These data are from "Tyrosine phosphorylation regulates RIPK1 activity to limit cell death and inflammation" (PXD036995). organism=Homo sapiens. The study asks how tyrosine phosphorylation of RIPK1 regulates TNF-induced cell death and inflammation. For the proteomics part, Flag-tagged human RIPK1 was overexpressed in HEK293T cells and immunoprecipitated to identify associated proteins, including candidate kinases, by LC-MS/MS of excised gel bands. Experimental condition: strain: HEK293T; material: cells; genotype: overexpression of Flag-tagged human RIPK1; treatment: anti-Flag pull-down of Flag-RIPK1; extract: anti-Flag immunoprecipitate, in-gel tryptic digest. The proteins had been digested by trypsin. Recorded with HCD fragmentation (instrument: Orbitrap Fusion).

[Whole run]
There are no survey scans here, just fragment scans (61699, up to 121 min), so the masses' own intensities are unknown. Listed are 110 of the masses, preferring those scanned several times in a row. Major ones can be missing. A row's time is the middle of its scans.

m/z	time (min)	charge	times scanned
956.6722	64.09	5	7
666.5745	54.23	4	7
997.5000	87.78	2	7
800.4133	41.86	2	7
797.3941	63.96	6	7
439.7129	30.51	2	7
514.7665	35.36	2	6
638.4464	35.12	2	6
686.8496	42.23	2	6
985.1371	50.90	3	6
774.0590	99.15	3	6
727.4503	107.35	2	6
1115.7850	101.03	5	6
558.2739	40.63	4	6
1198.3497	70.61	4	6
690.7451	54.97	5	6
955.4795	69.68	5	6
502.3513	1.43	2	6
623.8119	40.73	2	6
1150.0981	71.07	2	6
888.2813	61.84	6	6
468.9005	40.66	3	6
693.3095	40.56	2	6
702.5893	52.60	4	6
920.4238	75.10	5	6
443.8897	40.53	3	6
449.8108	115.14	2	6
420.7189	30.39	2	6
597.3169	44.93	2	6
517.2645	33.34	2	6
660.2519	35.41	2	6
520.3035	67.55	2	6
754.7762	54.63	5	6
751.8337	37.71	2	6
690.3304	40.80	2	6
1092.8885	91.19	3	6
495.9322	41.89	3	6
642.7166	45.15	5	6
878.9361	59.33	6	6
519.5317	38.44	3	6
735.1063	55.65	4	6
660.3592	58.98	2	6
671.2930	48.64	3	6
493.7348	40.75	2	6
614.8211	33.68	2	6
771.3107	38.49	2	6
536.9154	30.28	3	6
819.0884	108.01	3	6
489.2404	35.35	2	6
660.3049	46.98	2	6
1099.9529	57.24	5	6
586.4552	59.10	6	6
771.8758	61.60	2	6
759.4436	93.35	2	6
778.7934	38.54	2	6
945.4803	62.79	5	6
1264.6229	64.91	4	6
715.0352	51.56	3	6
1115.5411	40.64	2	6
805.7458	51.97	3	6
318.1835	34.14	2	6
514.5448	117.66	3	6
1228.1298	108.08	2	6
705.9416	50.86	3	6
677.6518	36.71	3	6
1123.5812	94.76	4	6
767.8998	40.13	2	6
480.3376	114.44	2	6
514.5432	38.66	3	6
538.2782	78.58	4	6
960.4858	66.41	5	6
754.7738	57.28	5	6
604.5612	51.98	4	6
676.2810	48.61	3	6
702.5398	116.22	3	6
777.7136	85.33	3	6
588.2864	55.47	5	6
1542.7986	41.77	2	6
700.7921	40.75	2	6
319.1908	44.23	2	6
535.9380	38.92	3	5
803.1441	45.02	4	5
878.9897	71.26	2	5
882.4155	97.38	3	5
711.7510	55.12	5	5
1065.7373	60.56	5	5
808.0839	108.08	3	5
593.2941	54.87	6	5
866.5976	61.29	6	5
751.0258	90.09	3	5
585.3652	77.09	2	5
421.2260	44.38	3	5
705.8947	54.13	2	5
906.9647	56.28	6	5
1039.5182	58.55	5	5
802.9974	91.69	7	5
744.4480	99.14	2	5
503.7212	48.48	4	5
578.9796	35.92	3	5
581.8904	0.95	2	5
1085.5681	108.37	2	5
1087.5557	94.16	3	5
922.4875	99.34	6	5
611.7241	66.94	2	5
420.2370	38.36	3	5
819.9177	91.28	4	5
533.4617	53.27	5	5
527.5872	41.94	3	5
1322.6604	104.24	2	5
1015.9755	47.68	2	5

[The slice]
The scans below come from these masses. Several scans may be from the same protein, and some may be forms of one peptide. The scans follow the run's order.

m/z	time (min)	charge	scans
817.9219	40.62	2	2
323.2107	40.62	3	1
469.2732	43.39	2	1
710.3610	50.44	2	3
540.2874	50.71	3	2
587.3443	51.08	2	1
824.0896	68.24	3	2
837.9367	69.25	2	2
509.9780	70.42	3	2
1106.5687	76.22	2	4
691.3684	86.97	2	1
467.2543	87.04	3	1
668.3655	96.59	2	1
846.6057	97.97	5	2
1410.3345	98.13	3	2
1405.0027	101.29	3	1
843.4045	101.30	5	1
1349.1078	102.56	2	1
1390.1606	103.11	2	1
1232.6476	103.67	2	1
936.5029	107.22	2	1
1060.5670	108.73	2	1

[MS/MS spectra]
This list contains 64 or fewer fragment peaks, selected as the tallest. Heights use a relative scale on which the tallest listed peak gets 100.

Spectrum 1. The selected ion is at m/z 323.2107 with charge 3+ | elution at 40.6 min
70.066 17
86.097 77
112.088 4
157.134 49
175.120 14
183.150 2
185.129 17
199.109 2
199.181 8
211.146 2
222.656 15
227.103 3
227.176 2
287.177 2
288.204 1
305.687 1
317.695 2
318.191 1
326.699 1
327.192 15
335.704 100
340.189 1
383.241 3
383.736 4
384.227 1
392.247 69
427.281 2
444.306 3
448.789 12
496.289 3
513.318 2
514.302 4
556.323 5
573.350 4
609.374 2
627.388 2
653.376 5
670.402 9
Fragment matches: 175.120 = y1 +R, 444.306 = y3 +LR, 222.656 = y3²⁺, 573.350 = y4 +E, 287.177 = y4²⁺, 670.402 = y5 +P, 335.704 = y5²⁺, 392.247 = y6²⁺ +L, 448.789 = y7²⁺ +L, 185.129 = b2 +AL, 427.281 = y3-NH3, 556.323 = y4-NH3, 653.376 = y5-NH3, 326.699 = y5-H2O²⁺, 327.192 = y5-NH3²⁺, 383.241 = y6-H2O²⁺, 383.736 = y6-NH3²⁺, 157.134 = a2, 183.150 = internal LP-CO, 199.109 = internal PE-CO, 199.181 = internal LL-CO, 211.146 = internal LP, 227.103 = internal PE, 227.176 = internal LL, 340.189 = internal LPE, 496.289 = internal PELR, 70.066 = immonium P, 86.097 = immonium L/I, 112.088 = immonium R-NH3
Peptide call: ALLPELRR
Conf.: good

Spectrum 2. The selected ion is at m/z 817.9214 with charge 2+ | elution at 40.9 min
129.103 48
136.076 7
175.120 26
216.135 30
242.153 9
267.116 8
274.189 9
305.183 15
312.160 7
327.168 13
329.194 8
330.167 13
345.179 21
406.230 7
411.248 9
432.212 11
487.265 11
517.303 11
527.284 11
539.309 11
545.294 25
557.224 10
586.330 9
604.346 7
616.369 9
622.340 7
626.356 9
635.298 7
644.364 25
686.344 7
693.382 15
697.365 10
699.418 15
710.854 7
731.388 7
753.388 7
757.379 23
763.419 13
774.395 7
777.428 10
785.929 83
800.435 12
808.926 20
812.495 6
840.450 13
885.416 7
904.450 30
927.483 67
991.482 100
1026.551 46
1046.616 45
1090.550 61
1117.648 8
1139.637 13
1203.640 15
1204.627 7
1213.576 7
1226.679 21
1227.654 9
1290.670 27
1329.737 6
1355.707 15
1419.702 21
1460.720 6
Fragment matches: 175.120 = y1 +R, 274.189 = y2 +V, 411.248 = y3 +H, 539.309 = y4 +Q, 686.344 = y5 +M(+15.99), 757.379 = y6 +A, 904.450 = y7 +F, 991.482 = y8 +S, 1090.550 = y9 +V, 1203.640 = y10 +L, 1290.670 = y11 +S, 1419.702 = y12 +E, 216.135 = b2 +SK, 345.179 = b3 +E, 432.212 = b4 +S, 545.294 = b5 +L, 644.364 = b6 +V, 731.388 = b7 +S, 1460.720 = b13, 693.382 = y6-CH4SO, 840.450 = y7-CH4SO, 927.483 = y8-CH4SO, 1026.551 = y9-CH4SO, 1139.637 = y10-CH4SO, 1355.707 = y12-CH4SO, 327.168 = b3-H2O, 527.284 = b5-H2O, 626.356 = b6-H2O, 517.303 = a5, 616.369 = a6, 785.929 = p-CH4SO²⁺, 808.926 = p-H2O²⁺, 330.167 = internal ESL
Peptide call: SKESLVSFAM(+15.99)QHVR
Conf.: firm

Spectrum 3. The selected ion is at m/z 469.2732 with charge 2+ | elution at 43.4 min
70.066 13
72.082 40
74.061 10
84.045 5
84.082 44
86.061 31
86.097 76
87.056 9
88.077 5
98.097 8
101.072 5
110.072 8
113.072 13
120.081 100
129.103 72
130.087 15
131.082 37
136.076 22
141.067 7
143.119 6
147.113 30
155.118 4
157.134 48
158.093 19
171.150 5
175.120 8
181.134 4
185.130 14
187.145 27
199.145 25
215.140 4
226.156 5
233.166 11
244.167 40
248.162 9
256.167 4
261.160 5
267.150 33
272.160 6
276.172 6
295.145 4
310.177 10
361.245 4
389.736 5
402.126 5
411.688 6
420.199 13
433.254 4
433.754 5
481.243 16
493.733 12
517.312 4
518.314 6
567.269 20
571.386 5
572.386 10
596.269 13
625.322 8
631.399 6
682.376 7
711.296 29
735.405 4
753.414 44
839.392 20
Fragment matches: 147.113 = y1 +K, 682.376 = y6, 753.414 = y7 +A, 433.754 = y8²⁺ +I, 185.130 = b2 +AI, 256.167 = b3 +A, 129.103 = y1-H2O, 130.087 = y1-NH3, 735.405 = y7-H2O, 157.134 = a2, 84.082 = immonium K-NH3, 86.097 = immonium L/I
Peptide call: AIAALISEK + a sodium ion in place of a proton (+21.982 Da) (site open)
Conf.: tentative

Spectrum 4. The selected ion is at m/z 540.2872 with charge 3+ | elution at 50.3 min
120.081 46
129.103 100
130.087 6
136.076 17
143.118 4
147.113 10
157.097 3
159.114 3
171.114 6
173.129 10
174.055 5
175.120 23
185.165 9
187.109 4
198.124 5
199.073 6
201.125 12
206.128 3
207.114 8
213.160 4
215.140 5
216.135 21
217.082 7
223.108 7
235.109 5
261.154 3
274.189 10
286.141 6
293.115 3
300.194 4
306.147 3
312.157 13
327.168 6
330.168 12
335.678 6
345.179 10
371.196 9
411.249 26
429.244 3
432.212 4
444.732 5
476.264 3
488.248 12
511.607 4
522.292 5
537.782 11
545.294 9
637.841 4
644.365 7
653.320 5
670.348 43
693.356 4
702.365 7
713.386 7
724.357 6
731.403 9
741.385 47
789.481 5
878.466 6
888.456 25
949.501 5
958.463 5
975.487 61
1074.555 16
Relative to scan 2, the neutral mass is about 15.99 Da lighter. Recurring here: scan 2's b3, b4, b5, b6, b7, y1, y2 and y3. Moved by the same mass: that scan's y5 to 670.348, y6 to 741.385, y7 to 888.456, y8 to 975.487, y9 to 1074.555.
Fragment matches: 175.120 = y1 +R, 274.189 = y2 +V, 411.249 = y3 +H, 206.128 = y3²⁺, 670.348 = y5 +MQ, 335.678 = y5²⁺, 741.385 = y6 +A, 371.196 = y6²⁺, 888.456 = y7 +F, 444.732 = y7²⁺, 975.487 = y8 +S, 488.248 = y8²⁺, 1074.555 = y9 +V, 537.782 = y9²⁺, 637.841 = y11²⁺ +SL, 702.365 = y12²⁺ +E, 216.135 = b2 +SK, 345.179 = b3 +E, 432.212 = b4 +S, 545.294 = b5 +L, 644.365 = b6 +V, 731.403 = b7 +S, 878.466 = b8 +F, 949.501 = b9 +A, 653.320 = y5-NH3, 724.357 = y6-NH3, 958.463 = y8-NH3, 693.356 = y12-H2O²⁺, 198.124 = b2-H2O, 327.168 = b3-H2O, 713.386 = b7-H2O, 159.114 = internal VS-CO, 173.129 = internal SL-CO, 185.165 = internal LV-CO, 187.109 = internal VS, 199.073 = internal ES-H2O, 201.125 = internal SL, 207.114 = internal SF-CO, 213.160 = internal LV, 217.082 = internal ES, 235.109 = internal SF, 300.194 = internal SLV, 306.147 = internal SFA, 312.157 = internal ESL-H2O, 330.168 = internal ESL, 120.081 = immonium F
Peptide call: SKESLVSFAMQHVR
Conf.: firm

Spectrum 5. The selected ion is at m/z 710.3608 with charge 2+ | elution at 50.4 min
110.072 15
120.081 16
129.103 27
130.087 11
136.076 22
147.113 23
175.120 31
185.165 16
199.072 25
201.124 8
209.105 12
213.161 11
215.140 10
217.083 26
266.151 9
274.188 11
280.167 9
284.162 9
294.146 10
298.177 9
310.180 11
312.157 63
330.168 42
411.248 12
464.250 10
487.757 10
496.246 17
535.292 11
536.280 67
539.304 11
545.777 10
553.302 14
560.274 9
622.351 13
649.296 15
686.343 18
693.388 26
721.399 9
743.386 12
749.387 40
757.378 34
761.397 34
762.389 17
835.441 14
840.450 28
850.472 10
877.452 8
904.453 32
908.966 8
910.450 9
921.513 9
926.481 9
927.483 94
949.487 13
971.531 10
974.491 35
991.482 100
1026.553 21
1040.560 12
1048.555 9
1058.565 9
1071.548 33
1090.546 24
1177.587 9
Against scan 2, the neutral mass is about 215.12 Da lighter. Recurring here: that scan's y2, y3, y4, y5, y6, y7, y8 and y9. Moved by the same mass: scan 2's b5 to 330.168 (b3 here).
Fragment matches: 175.120 = y1 +R, 274.188 = y2 +V, 411.248 = y3 +H, 539.304 = y4 +Q, 686.343 = y5 +M(+15.99), 757.378 = y6 +A, 904.453 = y7 +F, 991.482 = y8 +S, 496.246 = y8²⁺, 1090.546 = y9 +V, 545.777 = y9²⁺, 217.083 = b2 +ES, 330.168 = b3 +L, 840.450 = y7-CH4SO, 927.483 = y8-CH4SO, 1026.553 = y9-CH4SO, 199.072 = b2-H2O, 312.157 = b3-H2O, 110.072 = immonium H, 120.081 = immonium F
Peptide call: ESLVSFAM(+15.99)QHVR
Conf.: firm

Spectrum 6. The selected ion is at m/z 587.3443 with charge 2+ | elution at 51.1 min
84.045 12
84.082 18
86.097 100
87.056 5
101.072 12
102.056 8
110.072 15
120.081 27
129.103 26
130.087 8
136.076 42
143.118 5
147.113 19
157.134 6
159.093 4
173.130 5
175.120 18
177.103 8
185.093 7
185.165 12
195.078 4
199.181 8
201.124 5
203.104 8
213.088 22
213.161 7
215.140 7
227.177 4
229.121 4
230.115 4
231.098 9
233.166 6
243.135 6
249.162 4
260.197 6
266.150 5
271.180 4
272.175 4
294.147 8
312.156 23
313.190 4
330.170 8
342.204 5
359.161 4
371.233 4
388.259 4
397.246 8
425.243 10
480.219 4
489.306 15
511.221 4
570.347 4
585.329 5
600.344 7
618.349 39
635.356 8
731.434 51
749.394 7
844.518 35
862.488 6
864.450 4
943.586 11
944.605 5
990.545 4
Fragment matches: 147.113 = y1 +K, 260.197 = y2 +L, 388.259 = y3 +Q, 489.306 = y4 +T, 618.349 = y5 +E, 731.434 = y6 +I, 844.518 = y7 +L, 943.586 = y8 +V, 231.098 = b2 +ET, 330.170 = b3 +V, 129.103 = y1-H2O, 130.087 = y1-NH3, 371.233 = y3-NH3, 600.344 = y5-H2O, 213.088 = b2-H2O, 312.156 = b3-H2O, 425.243 = b4-H2O, 102.056 = a1, 203.104 = a2, 173.130 = internal TV-CO, 185.165 = internal VL-CO, 199.181 = internal LI-CO, 201.124 = internal TV, 213.161 = internal VL, 215.140 = internal IE-CO, 227.177 = internal LI, 230.115 = internal TQ, 243.135 = internal IE, 359.161 = internal ETQ, 84.045 = immonium E-H2O, 84.082 = immonium K-NH3, 86.097 = immonium L/I, 101.072 = immonium Q
Peptide call: ETVLIETQLK
Conf.: firm

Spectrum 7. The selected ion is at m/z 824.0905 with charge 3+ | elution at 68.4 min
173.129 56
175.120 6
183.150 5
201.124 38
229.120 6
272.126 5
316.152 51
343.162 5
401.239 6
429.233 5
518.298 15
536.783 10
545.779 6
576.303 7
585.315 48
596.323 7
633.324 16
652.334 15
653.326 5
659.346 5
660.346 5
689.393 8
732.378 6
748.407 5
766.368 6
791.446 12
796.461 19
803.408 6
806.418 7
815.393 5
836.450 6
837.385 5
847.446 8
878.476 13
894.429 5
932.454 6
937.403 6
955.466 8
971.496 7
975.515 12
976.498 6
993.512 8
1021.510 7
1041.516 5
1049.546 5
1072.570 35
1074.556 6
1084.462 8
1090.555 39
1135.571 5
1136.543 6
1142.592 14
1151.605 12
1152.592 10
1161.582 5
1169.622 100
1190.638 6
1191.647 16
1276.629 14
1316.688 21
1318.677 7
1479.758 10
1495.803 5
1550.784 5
Fragment matches: 518.298 = y4, 633.324 = y5 +N(+0.98), 975.515 = y9, 1072.570 = y10 +P, 536.783 = y10²⁺, 1169.622 = y11 +P, 585.315 = y11²⁺, 1316.688 = y12 +F, 1479.758 = y13 +Y, 1550.784 = y14 +A, 1021.510 = y19²⁺, 1135.571 = y21²⁺ +DI, 201.124 = b2 +SL, 316.152 = b3 +D, 429.233 = b4 +I, 1151.605 = y11-H2O, 1152.592 = y11-NH3, 576.303 = y11-H2O²⁺, 1136.543 = b11-H2O, 173.129 = a2, 401.239 = a4, 229.120 = internal LD, 343.162 = internal LN(+0.98)N
Peptide call: SLDITTSTTAYFPPGATLN(+0.98)NKEK
Conf.: firm

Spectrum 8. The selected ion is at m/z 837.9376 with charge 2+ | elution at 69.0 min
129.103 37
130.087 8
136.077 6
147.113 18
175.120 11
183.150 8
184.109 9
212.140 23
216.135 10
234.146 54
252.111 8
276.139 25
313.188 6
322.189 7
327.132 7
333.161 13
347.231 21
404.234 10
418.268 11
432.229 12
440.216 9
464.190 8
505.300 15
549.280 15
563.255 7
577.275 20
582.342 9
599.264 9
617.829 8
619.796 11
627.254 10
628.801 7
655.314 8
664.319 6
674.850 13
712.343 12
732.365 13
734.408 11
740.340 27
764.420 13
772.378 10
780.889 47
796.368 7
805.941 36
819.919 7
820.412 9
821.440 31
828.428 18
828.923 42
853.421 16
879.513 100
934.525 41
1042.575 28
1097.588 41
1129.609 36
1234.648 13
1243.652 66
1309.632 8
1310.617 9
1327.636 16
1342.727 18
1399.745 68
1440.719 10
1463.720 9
Fragment matches: 175.120 = y1 +R, 322.189 = y2 +F, 582.342 = y4 +FI, 879.513 = y7 +PSL, 1042.575 = y8 +Y, 1129.609 = y9 +S, 1243.652 = y10 +N, 1342.727 = y11 +V, 1399.745 = y12 +G, 764.420 = y13²⁺ +K, 276.139 = b2 +M(+15.99)K, 333.161 = b3 +G, 432.229 = b4 +V, 796.368 = b7 +NSY, 212.140 = b2-CH4SO, 732.365 = b7-CH4SO, 404.234 = a4, 805.941 = p-CH4SO²⁺, 136.077 = immonium Y
Peptide call: M(+15.99)KGVNSYPSLFIFR
Conf.: firm

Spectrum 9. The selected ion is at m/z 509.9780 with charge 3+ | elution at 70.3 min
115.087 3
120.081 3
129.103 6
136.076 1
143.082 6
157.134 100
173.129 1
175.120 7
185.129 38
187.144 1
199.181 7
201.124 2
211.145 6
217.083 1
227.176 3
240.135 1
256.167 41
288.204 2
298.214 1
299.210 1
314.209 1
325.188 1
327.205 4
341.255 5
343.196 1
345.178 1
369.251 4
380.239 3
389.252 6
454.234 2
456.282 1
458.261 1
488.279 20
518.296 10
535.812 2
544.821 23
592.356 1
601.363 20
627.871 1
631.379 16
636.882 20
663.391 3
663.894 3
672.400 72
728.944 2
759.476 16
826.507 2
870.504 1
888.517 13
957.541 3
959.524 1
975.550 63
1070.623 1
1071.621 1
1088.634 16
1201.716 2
Fragment matches: 175.120 = y1 +R, 288.204 = y2 +L, 389.252 = y3 +T, 518.296 = y4 +E, 631.379 = y5 +L, 759.476 = y6 +K, 380.239 = y6²⁺, 888.517 = y7 +E, 975.550 = y8 +S, 488.279 = y8²⁺, 1088.634 = y9 +I, 544.821 = y9²⁺, 1201.716 = y10 +L, 601.363 = y10²⁺, 636.882 = y11²⁺ +A, 672.400 = y12²⁺ +A, 728.944 = y13²⁺ +I, 185.129 = b2 +AI, 256.167 = b3 +A, 327.205 = b4 +A, 870.504 = y7-H2O, 957.541 = y8-H2O, 1070.623 = y9-H2O, 535.812 = y9-H2O²⁺, 592.356 = y10-H2O²⁺, 627.871 = y11-H2O²⁺, 663.391 = y12-H2O²⁺, 663.894 = y12-NH3²⁺, 157.134 = a2, 299.210 = a4, 115.087 = internal AA-CO, 143.082 = internal AA, 173.129 = internal IS-CO, 199.181 = internal LI-CO, 201.124 = internal IS, 217.083 = internal SE, 227.176 = internal LI, 298.214 = internal ALI, 314.209 = internal LIS, 345.178 = internal SEK, 369.251 = internal IAAL, 458.261 = internal ISEK, 1071.621 = y9-H2O isotope
Peptide call: AIAALISEKLETLR
Conf.: firm

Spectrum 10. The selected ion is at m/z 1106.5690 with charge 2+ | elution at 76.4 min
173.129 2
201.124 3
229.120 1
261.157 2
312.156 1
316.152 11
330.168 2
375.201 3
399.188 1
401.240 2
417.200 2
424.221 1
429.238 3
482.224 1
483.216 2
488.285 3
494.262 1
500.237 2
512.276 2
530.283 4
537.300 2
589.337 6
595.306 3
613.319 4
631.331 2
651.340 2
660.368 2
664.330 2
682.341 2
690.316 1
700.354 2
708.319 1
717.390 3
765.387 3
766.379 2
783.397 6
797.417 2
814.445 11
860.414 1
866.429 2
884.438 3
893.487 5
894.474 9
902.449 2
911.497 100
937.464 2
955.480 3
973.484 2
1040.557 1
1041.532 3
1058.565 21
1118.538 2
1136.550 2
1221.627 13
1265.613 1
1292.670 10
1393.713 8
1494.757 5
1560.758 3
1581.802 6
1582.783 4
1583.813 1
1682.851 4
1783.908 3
Relative to scan 7, this peptide measures about 258.13 Da lighter. Recurring here: that scan's b2, b3 and b4. Shifted by that mass: that scan's y5 to 375.201 (y3 here), y9 to 717.390 (y7 here), y10 to 814.445 (y8 here), y11 to 911.497 (y9 here), y12 to 1058.565 (y10 here).
Fragment matches: 261.157 = y2 +NK, 375.201 = y3 +N, 488.285 = y4 +L, 589.337 = y5 +T, 660.368 = y6 +A, 717.390 = y7 +G, 814.445 = y8 +P, 911.497 = y9 +P, 1058.565 = y10 +F, 1221.627 = y11 +Y, 1292.670 = y12 +A, 1393.713 = y13 +T, 1494.757 = y14 +T, 1581.802 = y15 +S, 1682.851 = y16 +T, 1783.908 = y17 +T, 201.124 = b2 +SL, 316.152 = b3 +D, 429.238 = b4 +I, 530.283 = b5 +T, 631.331 = b6 +T, 797.417 = y8-NH3, 893.487 = y9-H2O, 894.474 = y9-NH3, 1040.557 = y10-H2O, 1041.532 = y10-NH3, 512.276 = b5-H2O, 613.319 = b6-H2O, 700.354 = b7-H2O, 902.449 = b9-H2O, 973.484 = b10-H2O, 1136.550 = b11-H2O, 173.129 = a2, 401.240 = a4, 229.120 = internal LD, 312.156 = internal DIT-H2O, 330.168 = internal DIT, 424.221 = internal PPGAT
Peptide call: SLDITTSTTAYFPPGATLNNK
Conf.: firm

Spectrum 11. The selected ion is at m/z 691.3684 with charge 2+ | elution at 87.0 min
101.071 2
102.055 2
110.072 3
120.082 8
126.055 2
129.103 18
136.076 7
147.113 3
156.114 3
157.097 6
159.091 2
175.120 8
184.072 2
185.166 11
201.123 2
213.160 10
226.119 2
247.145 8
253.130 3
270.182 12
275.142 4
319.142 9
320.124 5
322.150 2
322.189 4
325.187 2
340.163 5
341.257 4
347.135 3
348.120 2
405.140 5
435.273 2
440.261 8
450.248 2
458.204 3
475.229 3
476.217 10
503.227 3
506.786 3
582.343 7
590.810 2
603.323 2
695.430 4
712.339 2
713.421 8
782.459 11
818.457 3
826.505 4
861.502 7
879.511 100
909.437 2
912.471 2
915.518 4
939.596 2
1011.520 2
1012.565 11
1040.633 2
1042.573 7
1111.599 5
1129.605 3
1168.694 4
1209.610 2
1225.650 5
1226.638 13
Relative to scan 8, the neutral mass is about 293.14 Da lighter. Shared peaks include that scan's y1, y2, y4, y7 and y8. Shifted by that mass: scan 8's b7 to 503.227 (b5 here).
Fragment matches: 175.120 = y1 +R, 322.189 = y2 +F, 435.273 = y3 +I, 582.343 = y4 +F, 695.430 = y5 +L, 782.459 = y6 +S, 879.511 = y7 +P, 440.261 = y7²⁺, 1042.573 = y8 +Y, 1111.599 = y9 +S(-18.01), 1225.650 = y10 +N, 157.097 = b2 +GV, 340.163 = b4 +NS(-18.01), 503.227 = b5 +Y, 861.502 = y7-H2O, 253.130 = b3-H2O, 322.150 = b4-H2O, 129.103 = a2, 475.229 = a5, 184.072 = internal NS(-18.01), 201.123 = internal SL, 347.135 = internal NS(-18.01)Y, 120.082 = immonium F, 136.076 = immonium Y
Peptide call: GVNS(-18.01)YPSLFIFR
Conf.: good

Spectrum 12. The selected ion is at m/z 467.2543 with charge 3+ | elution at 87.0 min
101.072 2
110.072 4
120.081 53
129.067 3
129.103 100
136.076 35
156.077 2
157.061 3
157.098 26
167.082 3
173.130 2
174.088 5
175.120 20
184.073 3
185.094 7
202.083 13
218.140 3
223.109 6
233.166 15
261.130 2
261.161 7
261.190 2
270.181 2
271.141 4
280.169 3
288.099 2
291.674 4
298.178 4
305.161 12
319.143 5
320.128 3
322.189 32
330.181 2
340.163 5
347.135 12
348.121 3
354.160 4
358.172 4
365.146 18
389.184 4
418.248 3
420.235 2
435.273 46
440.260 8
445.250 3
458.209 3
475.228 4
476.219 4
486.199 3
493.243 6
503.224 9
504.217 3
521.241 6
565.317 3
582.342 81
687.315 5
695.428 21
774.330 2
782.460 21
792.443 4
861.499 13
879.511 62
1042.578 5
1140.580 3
Relative to scan 11, the neutral mass is about 18.02 Da heavier. The peaks in common include scan 11's y2, y3, y4, y5, y6, y7, y7²⁺ and y8. Moved by the same mass: scan 11's b4 to 358.172, b5 to 521.241.
Fragment matches: 175.120 = y1 +R, 322.189 = y2 +F, 435.273 = y3 +I, 218.140 = y3²⁺, 582.342 = y4 +F, 291.674 = y4²⁺, 695.428 = y5 +L, 782.460 = y6 +S, 879.511 = y7 +P, 440.260 = y7²⁺, 1042.578 = y8 +Y, 157.098 = b2 +GV, 271.141 = b3 +N, 358.172 = b4 +S, 521.241 = b5 +Y, 305.161 = y2-NH3, 418.248 = y3-NH3, 861.499 = y7-H2O, 340.163 = b4-H2O, 503.224 = b5-H2O, 504.217 = b5-NH3, 687.315 = b7-H2O, 129.103 = a2, 330.181 = a4, 493.243 = a5, 167.082 = internal PS-H2O, 174.088 = internal NS-CO, 184.073 = internal NS-H2O, 185.094 = internal PS, 202.083 = internal NS, 233.166 = internal LF-CO, 261.161 = internal LF, 280.169 = internal PSL-H2O, 298.178 = internal PSL, 347.135 = internal NSY-H2O, 365.146 = internal NSY, 445.250 = internal PSLF, 120.081 = immonium F, 136.076 = immonium Y
Peptide call: GVNSYPSLFIFR
Conf.: firm

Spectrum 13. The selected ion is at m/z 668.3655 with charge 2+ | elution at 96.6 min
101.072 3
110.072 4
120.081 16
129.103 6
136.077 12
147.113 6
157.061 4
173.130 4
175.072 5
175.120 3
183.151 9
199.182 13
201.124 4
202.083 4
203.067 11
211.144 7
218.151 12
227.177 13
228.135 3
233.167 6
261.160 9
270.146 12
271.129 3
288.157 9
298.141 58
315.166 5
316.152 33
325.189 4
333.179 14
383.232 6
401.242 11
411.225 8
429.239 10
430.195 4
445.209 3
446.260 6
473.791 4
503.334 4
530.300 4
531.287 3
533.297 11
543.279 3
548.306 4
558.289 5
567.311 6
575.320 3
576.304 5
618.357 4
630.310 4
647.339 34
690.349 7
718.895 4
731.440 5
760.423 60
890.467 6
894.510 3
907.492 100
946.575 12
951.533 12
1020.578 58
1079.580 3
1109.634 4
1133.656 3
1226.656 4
Fragment matches: 147.113 = y1 +K, 218.151 = y2 +A, 333.179 = y3 +D, 446.260 = y4 +L, 533.297 = y5 +S, 647.339 = y6 +N, 760.423 = y7 +L, 907.492 = y8 +F, 1020.578 = y9 +L, 1133.656 = y10 +I, 203.067 = b2 +N(+0.98)S, 316.152 = b3 +I, 429.239 = b4 +L, 576.304 = b5 +F, 890.467 = b8 +LNS, 129.103 = y1-H2O, 201.124 = y2-NH3, 315.166 = y3-H2O, 630.310 = y6-NH3, 298.141 = b3-H2O, 411.225 = b4-H2O, 558.289 = b5-H2O, 175.072 = a2, 288.157 = a3, 401.242 = a4, 199.182 = internal IL-CO, 202.083 = internal NS, 227.177 = internal IL, 228.135 = internal LN, 233.167 = internal LF-CO, 261.160 = internal LF, 430.195 = internal NSLD, 120.081 = immonium F
Peptide call: N(+0.98)SILFLNSLDAK
Conf.: firm

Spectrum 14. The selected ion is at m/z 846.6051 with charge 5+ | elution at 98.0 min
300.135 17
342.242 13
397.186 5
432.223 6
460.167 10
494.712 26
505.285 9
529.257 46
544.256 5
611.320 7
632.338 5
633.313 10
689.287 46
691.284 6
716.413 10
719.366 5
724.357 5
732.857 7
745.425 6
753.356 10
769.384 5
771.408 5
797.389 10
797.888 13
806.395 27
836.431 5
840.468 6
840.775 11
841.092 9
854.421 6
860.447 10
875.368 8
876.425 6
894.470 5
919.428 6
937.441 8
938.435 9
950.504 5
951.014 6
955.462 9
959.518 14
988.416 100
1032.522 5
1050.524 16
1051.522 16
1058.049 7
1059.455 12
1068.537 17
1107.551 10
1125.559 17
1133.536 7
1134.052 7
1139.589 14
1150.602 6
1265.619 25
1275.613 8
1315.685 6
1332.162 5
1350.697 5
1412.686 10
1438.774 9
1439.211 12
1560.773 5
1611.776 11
Fragment matches: 529.257 = y4, 689.287 = y5 +C(+57.02), 875.368 = y6 +W, 988.416 = y7 +P(+15.99), 494.712 = y7²⁺, 1059.455 = y8 +A, 753.356 = b7, 1068.537 = b10 +TTL, 1125.559 = b11 +G, 732.857 = b14²⁺ +PQN, 1611.776 = b15 +F, 806.395 = b15²⁺, 1133.536 = b21²⁺, 937.441 = b9-H2O, 1050.524 = b10-H2O, 1107.551 = b11-H2O, 797.389 = b15-H2O²⁺, 797.888 = b15-NH3²⁺, 300.135 = internal P(+15.99)W, 397.186 = internal GPQN, 460.167 = internal P(+15.99)WC(+57.02), 611.320 = internal PWLVD, 1051.522 = b10-H2O isotope
Peptide call: ESVNSHVTTLGPQNFPANDKEPWLVDFFAP(+15.99)WC(+57.02)PPC(+57.02)R
Conf.: speculative
Lower-ranked matches: ESVNSHVTTLGPQNFPANDKEPWLVDFFAPW(+15.99)C(+57.02)PPC(+57.02)R, speculative

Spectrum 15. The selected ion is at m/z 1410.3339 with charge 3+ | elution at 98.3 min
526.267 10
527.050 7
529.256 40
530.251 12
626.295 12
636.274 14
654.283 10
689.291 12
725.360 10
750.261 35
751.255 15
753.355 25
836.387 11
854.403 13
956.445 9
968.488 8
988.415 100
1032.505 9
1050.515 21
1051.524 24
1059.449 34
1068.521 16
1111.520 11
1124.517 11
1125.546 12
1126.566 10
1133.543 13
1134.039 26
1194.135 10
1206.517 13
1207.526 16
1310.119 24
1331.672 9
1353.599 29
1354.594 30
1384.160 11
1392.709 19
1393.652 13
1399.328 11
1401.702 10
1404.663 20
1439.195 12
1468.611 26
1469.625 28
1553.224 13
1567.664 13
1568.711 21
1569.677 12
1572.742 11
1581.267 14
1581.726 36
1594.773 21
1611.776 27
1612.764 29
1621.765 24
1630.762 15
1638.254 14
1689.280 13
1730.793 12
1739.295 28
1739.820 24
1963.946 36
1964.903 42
Fragment matches: 529.256 = y4, 689.291 = y5 +C(+57.02), 988.415 = y7 +PW(+15.99), 1059.449 = y8 +A, 1206.517 = y9 +F, 1353.599 = y10 +F, 1468.611 = y11 +D, 1567.664 = y12 +V, 654.283 = b6, 753.355 = b7 +V, 854.403 = b8 +T, 1068.521 = b10 +TL, 1125.546 = b11 +G, 1611.776 = b15, 1133.543 = b21²⁺, 636.274 = b6-H2O, 836.387 = b8-H2O, 1050.515 = b10-H2O, 1051.524 = b10-NH3, 1594.773 = b15-NH3, 1612.764 = b29-NH3²⁺, 725.360 = a7, 1404.663 = p-NH3³⁺, 526.267 = internal EPWL, 1134.039 = b21²⁺ isotope, 1207.526 = y9 isotope, 1354.594 = y10 isotope, 1469.625 = y11 isotope
Peptide call: ESVNSHVTTLGPQNFPANDKEPWLVDFFAPW(+15.99)C(+57.02)PPC(+57.02)R
Conf.: speculative
Lower-ranked matches: ESVNSHVTTLGPQNFPANDKEPWLVDFFAP(+15.99)WC(+57.02)PPC(+57.02)R, speculative

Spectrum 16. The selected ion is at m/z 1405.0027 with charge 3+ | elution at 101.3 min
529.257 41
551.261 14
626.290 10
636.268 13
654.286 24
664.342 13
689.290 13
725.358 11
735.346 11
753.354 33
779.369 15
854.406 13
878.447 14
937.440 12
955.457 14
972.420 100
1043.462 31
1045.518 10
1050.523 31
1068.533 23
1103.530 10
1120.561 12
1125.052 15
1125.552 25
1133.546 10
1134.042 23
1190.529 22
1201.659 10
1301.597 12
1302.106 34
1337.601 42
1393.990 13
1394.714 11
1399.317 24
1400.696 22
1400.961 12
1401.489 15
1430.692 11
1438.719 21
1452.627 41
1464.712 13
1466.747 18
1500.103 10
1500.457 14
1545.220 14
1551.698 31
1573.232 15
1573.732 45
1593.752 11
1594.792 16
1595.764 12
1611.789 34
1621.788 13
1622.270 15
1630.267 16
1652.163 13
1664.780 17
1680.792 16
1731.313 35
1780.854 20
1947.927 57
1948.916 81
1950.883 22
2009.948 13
Fragment matches: 529.257 = y4, 689.290 = y5 +C(+57.02), 972.420 = y7 +PW, 1043.462 = y8 +A, 1190.529 = y9 +F, 1337.601 = y10 +F, 1452.627 = y11 +D, 1551.698 = y12 +V, 1664.780 = y13 +L, 1947.927 = y15 +PW, 1301.597 = y21²⁺, 1573.232 = y26²⁺, 654.286 = b6, 753.354 = b7 +V, 854.406 = b8 +T, 955.457 = b9 +T, 1068.533 = b10 +L, 1125.552 = b11 +G, 1464.712 = b14 +PQN, 1611.789 = b15 +F, 1133.546 = b21²⁺, 1438.719 = b26²⁺, 735.346 = b7-H2O, 937.440 = b9-H2O, 1050.523 = b10-H2O, 626.290 = a6, 725.358 = a7, 1399.317 = p-NH3³⁺, 1134.042 = b21²⁺ isotope, 1302.106 = y21²⁺ isotope, 1573.732 = y26²⁺ isotope, 1948.916 = y15 isotope
Peptide call: ESVNSHVTTLGPQNFPANDKEPWLVDFFAPWC(+57.02)PPC(+57.02)R
Conf.: firm

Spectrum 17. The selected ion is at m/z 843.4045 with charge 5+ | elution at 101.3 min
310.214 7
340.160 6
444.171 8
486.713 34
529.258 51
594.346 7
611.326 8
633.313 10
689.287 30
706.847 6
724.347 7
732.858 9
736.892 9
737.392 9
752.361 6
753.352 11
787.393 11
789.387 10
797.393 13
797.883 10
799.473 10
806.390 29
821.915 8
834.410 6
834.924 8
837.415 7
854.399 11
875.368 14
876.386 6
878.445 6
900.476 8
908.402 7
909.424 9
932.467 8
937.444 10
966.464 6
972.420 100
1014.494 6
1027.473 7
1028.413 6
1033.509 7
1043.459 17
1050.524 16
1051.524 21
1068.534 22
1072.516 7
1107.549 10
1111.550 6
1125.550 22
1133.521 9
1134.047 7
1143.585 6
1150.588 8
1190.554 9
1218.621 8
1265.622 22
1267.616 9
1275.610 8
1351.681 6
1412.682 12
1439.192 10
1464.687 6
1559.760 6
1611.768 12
The same neutral mass as scan 16, in a different charge state and at about the same time. Shared peaks include scan 16's b10, b11, b14, b15, y4, y5, y7 and y8.
Fragment matches: 529.258 = y4, 689.287 = y5 +C(+57.02), 875.368 = y6 +W, 972.420 = y7 +P, 486.713 = y7²⁺, 1043.459 = y8 +A, 753.352 = b7, 854.399 = b8 +T, 1068.534 = b10 +TL, 1125.550 = b11 +G, 1464.687 = b14 +PQN, 732.858 = b14²⁺, 1611.768 = b15 +F, 806.390 = b15²⁺, 937.444 = b9-H2O, 1050.524 = b10-H2O, 1107.549 = b11-H2O, 724.347 = b14-NH3²⁺, 797.393 = b15-H2O²⁺, 797.883 = b15-NH3²⁺, 340.160 = internal PQN, 444.171 = internal PWC(+57.02)
Peptide call: ESVNSHVTTLGPQNFPANDKEPWLVDFFAPWC(+57.02)PPC(+57.02)R
Conf.: good

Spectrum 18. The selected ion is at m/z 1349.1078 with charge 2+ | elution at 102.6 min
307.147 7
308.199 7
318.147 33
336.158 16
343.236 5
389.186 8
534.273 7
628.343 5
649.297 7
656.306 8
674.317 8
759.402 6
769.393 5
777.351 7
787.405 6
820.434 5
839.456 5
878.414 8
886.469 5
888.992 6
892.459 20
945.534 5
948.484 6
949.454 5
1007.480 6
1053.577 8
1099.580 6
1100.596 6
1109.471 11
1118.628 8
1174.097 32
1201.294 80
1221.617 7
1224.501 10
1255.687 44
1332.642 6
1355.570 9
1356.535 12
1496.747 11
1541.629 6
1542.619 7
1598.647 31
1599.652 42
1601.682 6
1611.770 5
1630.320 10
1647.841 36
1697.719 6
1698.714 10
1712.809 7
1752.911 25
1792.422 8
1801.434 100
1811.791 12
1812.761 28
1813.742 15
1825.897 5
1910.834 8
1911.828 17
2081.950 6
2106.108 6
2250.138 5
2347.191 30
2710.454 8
Fragment matches: 307.147 = y2 +C(+57.02)K, 534.273 = y4 +NL, 649.297 = y5 +D, 777.351 = y6 +Q, 878.414 = y7 +T, 949.454 = y8 +A, 1109.471 = y9 +C(+57.02), 1224.501 = y10 +D, 1541.629 = y12 +WM, 1598.647 = y13 +G, 1697.719 = y14 +V, 1910.834 = y16 +VN, 389.186 = b4, 674.317 = b7 +LDG, 787.405 = b8 +L, 886.469 = b9 +V, 1099.580 = b11 +NV, 656.306 = b7-H2O, 769.393 = b8-H2O, 1599.652 = y13 isotope, 1698.714 = y14 isotope, 1911.828 = y16 isotope
Peptide call: LSGMLDGLVNVGWMDC(+57.02)ATQDNLC(+57.02)K
Conf.: good

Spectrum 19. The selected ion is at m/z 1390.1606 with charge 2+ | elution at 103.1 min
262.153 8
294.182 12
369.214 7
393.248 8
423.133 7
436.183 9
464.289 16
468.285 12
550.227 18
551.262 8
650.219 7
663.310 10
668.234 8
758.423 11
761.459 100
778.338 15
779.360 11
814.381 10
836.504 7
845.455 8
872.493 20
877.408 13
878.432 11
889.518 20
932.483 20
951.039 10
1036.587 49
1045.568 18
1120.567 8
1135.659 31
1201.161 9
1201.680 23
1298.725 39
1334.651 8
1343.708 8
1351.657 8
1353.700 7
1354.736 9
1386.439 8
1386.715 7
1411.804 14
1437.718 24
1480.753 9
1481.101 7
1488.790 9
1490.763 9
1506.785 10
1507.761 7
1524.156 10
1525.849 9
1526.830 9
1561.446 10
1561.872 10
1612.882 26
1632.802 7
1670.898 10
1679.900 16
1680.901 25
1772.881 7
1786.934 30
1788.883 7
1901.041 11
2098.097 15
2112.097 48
Fragment matches: 294.182 = y2 +FK, 393.248 = y3 +V, 464.289 = y4 +A, 761.459 = y7 +PSL, 889.518 = y8 +Q, 1036.587 = y9 +F, 1135.659 = y10 +V, 1298.725 = y11 +Y, 1411.804 = y12 +L, 1525.849 = y13 +N, 1612.882 = y14 +S, 1786.934 = y15 +C(+71.04), 2112.097 = y18 +PDI, 423.133 = b3 +FDC(+57.02), 668.234 = b6 +SSA, 872.493 = y8-NH3, 650.219 = b6-H2O, 369.214 = internal PSLA, 468.285 = internal PSLAV
Peptide call: FDC(+57.02)SSAPDIC(+71.04)SNLYVFQPSLAVFK
Conf.: good

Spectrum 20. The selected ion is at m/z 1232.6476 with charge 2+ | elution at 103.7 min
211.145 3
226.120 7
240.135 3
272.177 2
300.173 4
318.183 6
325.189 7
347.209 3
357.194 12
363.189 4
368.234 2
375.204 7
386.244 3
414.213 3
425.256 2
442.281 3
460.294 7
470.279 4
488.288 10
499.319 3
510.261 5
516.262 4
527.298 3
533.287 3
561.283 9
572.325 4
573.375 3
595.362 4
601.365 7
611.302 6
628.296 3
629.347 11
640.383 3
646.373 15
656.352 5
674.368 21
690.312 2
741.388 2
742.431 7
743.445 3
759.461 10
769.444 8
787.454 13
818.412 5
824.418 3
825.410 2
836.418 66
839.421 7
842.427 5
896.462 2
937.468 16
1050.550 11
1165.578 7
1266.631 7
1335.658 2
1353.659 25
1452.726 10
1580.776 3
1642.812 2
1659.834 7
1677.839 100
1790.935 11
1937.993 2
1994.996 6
Fragment matches: 363.189 = y3 +SEK, 510.261 = y4 +F, 611.302 = y5 +T, 836.418 = y7 +PQ, 937.468 = y8 +T, 1050.550 = y9 +L, 1165.578 = y10 +D, 1266.631 = y11 +T, 1353.659 = y12 +S, 1452.726 = y13 +V, 1580.776 = y14 +Q, 1677.839 = y15 +P, 839.421 = y15²⁺, 1790.935 = y16 +L, 1937.993 = y17 +F, 1994.996 = y18 +G, 300.173 = b2 +IW, 357.194 = b3 +G, 470.279 = b4 +L, 527.298 = b5 +G, 674.368 = b6 +F, 787.454 = b7 +L, 818.412 = y7-H2O, 1335.658 = y12-H2O, 1659.834 = y15-H2O, 656.352 = b6-H2O, 769.444 = b7-H2O, 272.177 = a2, 442.281 = a4, 646.373 = a6, 759.461 = a7, 211.145 = internal LP, 226.120 = internal PQ, 318.183 = internal LGF, 325.189 = internal PQV, 375.204 = internal GLGF, 414.213 = internal WGLG, 628.296 = internal PQVSTD, 690.312 = internal PQTFSE
Peptide call: IWGLGFLPQVSTDLTPQTFSEK
Conf.: firm

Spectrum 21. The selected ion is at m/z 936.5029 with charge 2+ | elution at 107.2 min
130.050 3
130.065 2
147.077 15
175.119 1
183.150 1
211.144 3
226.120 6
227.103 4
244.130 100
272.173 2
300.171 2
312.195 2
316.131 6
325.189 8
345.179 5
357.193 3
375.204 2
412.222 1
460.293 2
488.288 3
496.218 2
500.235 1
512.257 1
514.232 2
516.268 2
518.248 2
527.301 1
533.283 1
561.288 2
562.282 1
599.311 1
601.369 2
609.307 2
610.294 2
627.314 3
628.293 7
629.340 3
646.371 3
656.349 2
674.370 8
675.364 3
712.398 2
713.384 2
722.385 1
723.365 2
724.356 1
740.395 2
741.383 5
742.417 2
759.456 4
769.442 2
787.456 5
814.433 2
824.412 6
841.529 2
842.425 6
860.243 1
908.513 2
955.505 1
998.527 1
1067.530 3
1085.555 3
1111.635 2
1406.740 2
Relative to scan 20, this peptide measures about 592.29 Da lighter. Shared peaks include that scan's b2, b3, b5, b6 and b7. Moved by the same mass: scan 20's y7 to 244.130 (y2 here), y8 to 345.179 (y3 here), y15 to 1085.555 (y10 here).
Fragment matches: 147.077 = y1 +Q, 244.130 = y2 +P, 345.179 = y3 +T, 1085.555 = y10, 300.171 = b2 +IW, 357.193 = b3 +G, 527.301 = b5 +LG, 674.370 = b6 +F, 787.456 = b7 +L, 1111.635 = b10 +PQV, 130.050 = y1-NH3, 226.120 = y2-H2O, 227.103 = y2-NH3, 842.425 = y8-H2O, 769.442 = b7-H2O, 646.371 = a6, 759.456 = a7, 183.150 = internal LP-CO, 211.144 = internal LP, 312.195 = internal LTP, 325.189 = internal PQV, 375.204 = internal GLGF, 412.222 = internal PQVS, 628.293 = internal PQVSTD
Peptide call: IWGLGFLPQVSTDLTPQ
Conf.: firm

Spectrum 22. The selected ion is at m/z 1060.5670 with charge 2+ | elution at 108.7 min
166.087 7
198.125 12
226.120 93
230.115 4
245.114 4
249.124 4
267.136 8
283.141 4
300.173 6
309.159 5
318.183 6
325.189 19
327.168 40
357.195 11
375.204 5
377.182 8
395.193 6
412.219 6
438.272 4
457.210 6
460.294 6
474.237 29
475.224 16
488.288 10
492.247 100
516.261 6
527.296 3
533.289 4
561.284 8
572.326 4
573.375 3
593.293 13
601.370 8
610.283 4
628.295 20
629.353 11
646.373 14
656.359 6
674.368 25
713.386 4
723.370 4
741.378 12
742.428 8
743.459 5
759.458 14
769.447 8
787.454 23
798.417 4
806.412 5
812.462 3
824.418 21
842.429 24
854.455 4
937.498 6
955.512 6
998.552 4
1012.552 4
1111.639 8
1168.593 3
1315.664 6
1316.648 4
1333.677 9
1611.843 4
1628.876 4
Relative to scan 21, this peptide measures about 248.13 Da heavier. The peaks in common include that scan's b2, b3, b5, b6, b7 and b10. Moved by the same mass: that scan's y2 to 492.247 (y4 here), y3 to 593.293 (y5 here), y10 to 1333.677 (y12 here).
Fragment matches: 166.087 = y1 +F, 267.136 = y2 +T, 395.193 = y3 +Q, 492.247 = y4 +P, 593.293 = y5 +T, 1333.677 = y12, 300.173 = b2 +IW, 357.195 = b3 +G, 527.296 = b5 +LG, 674.368 = b6 +F, 787.454 = b7 +L, 1012.552 = b9 +PQ, 1111.639 = b10 +V, 1628.876 = b15, 249.124 = y2-H2O, 377.182 = y3-H2O, 474.237 = y4-H2O, 475.224 = y4-NH3, 1315.664 = y12-H2O, 1316.648 = y12-NH3, 656.359 = b6-H2O, 769.447 = b7-H2O, 1611.843 = b15-NH3, 646.373 = a6, 759.458 = a7, 198.125 = internal PQ-CO, 226.120 = internal PQ, 230.115 = internal QT, 309.159 = internal TPQ-H2O, 318.183 = internal LGF, 325.189 = internal PQV, 327.168 = internal TPQ, 375.204 = internal GLGF, 412.219 = internal PQVS, 438.272 = internal LPQV, 628.295 = internal PQVSTD
Peptide call: IWGLGFLPQVSTDLTPQTF
Conf.: firm

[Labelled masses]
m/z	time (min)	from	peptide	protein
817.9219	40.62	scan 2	SKESLVSFAM(+15.99)QHVR	DNAJC10
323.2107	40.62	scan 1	ALLPELRR	DNAJC10
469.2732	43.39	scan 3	AIAALISEK plus a sodium ion in place of a proton (+21.982 Da), site not determined (uncertain)	DNAJC10, if the peptide is right
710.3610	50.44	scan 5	ESLVSFAM(+15.99)QHVR	DNAJC10
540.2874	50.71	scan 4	SKESLVSFAMQHVR	DNAJC10
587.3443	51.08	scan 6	ETVLIETQLK	C8orf76 (or a close relative)
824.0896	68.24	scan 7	SLDITTSTTAYFPPGATLN(+0.98)NKEK	DNAJC10
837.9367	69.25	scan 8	M(+15.99)KGVNSYPSLFIFR	DNAJC10
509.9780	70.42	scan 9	AIAALISEKLETLR	DNAJC10
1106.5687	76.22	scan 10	SLDITTSTTAYFPPGATLNNK	DNAJC10
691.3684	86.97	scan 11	GVNS(-18.01)YPSLFIFR	DNAJC10
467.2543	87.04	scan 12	GVNSYPSLFIFR	DNAJC10
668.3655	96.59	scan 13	N(+0.98)SILFLNSLDAK	DNAJC10
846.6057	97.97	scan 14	ESVNSHVTTLGPQNFPANDKEPWLVDFFAP(+15.99)WC(+57.02)PPC(+57.02)R (only a guess)	DNAJC10, if the peptide is right
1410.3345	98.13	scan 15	ESVNSHVTTLGPQNFPANDKEPWLVDFFAPW(+15.99)C(+57.02)PPC(+57.02)R (only a guess)	DNAJC10, if the peptide is right
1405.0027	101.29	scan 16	ESVNSHVTTLGPQNFPANDKEPWLVDFFAPWC(+57.02)PPC(+57.02)R	DNAJC10
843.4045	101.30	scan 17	ESVNSHVTTLGPQNFPANDKEPWLVDFFAPWC(+57.02)PPC(+57.02)R	DNAJC10
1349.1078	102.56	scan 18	LSGMLDGLVNVGWMDC(+57.02)ATQDNLC(+57.02)K	DNAJC10
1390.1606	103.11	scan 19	FDC(+57.02)SSAPDIC(+71.04)SNLYVFQPSLAVFK	DNAJC10
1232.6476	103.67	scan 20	IWGLGFLPQVSTDLTPQTFSEK	DNAJC10
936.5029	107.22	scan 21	IWGLGFLPQVSTDLTPQ	DNAJC10
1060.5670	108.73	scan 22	IWGLGFLPQVSTDLTPQTF	DNAJC10

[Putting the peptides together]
- Scans 1, 2, 4, 5, 7, 8, 9, 10, 11, 12, 13, 16, 17, 18, 19, 20, 21 and 22: 15 peptides of DnaJ homolog subfamily C member 10 (DNAJC10, Q8IXB1). These scans cover residues 195-208, 221-234, 279-337, 401-424, 449-492, 662-683 and 770-783 of its 793 residues. Scans 3, 14 and 15 may belong here too.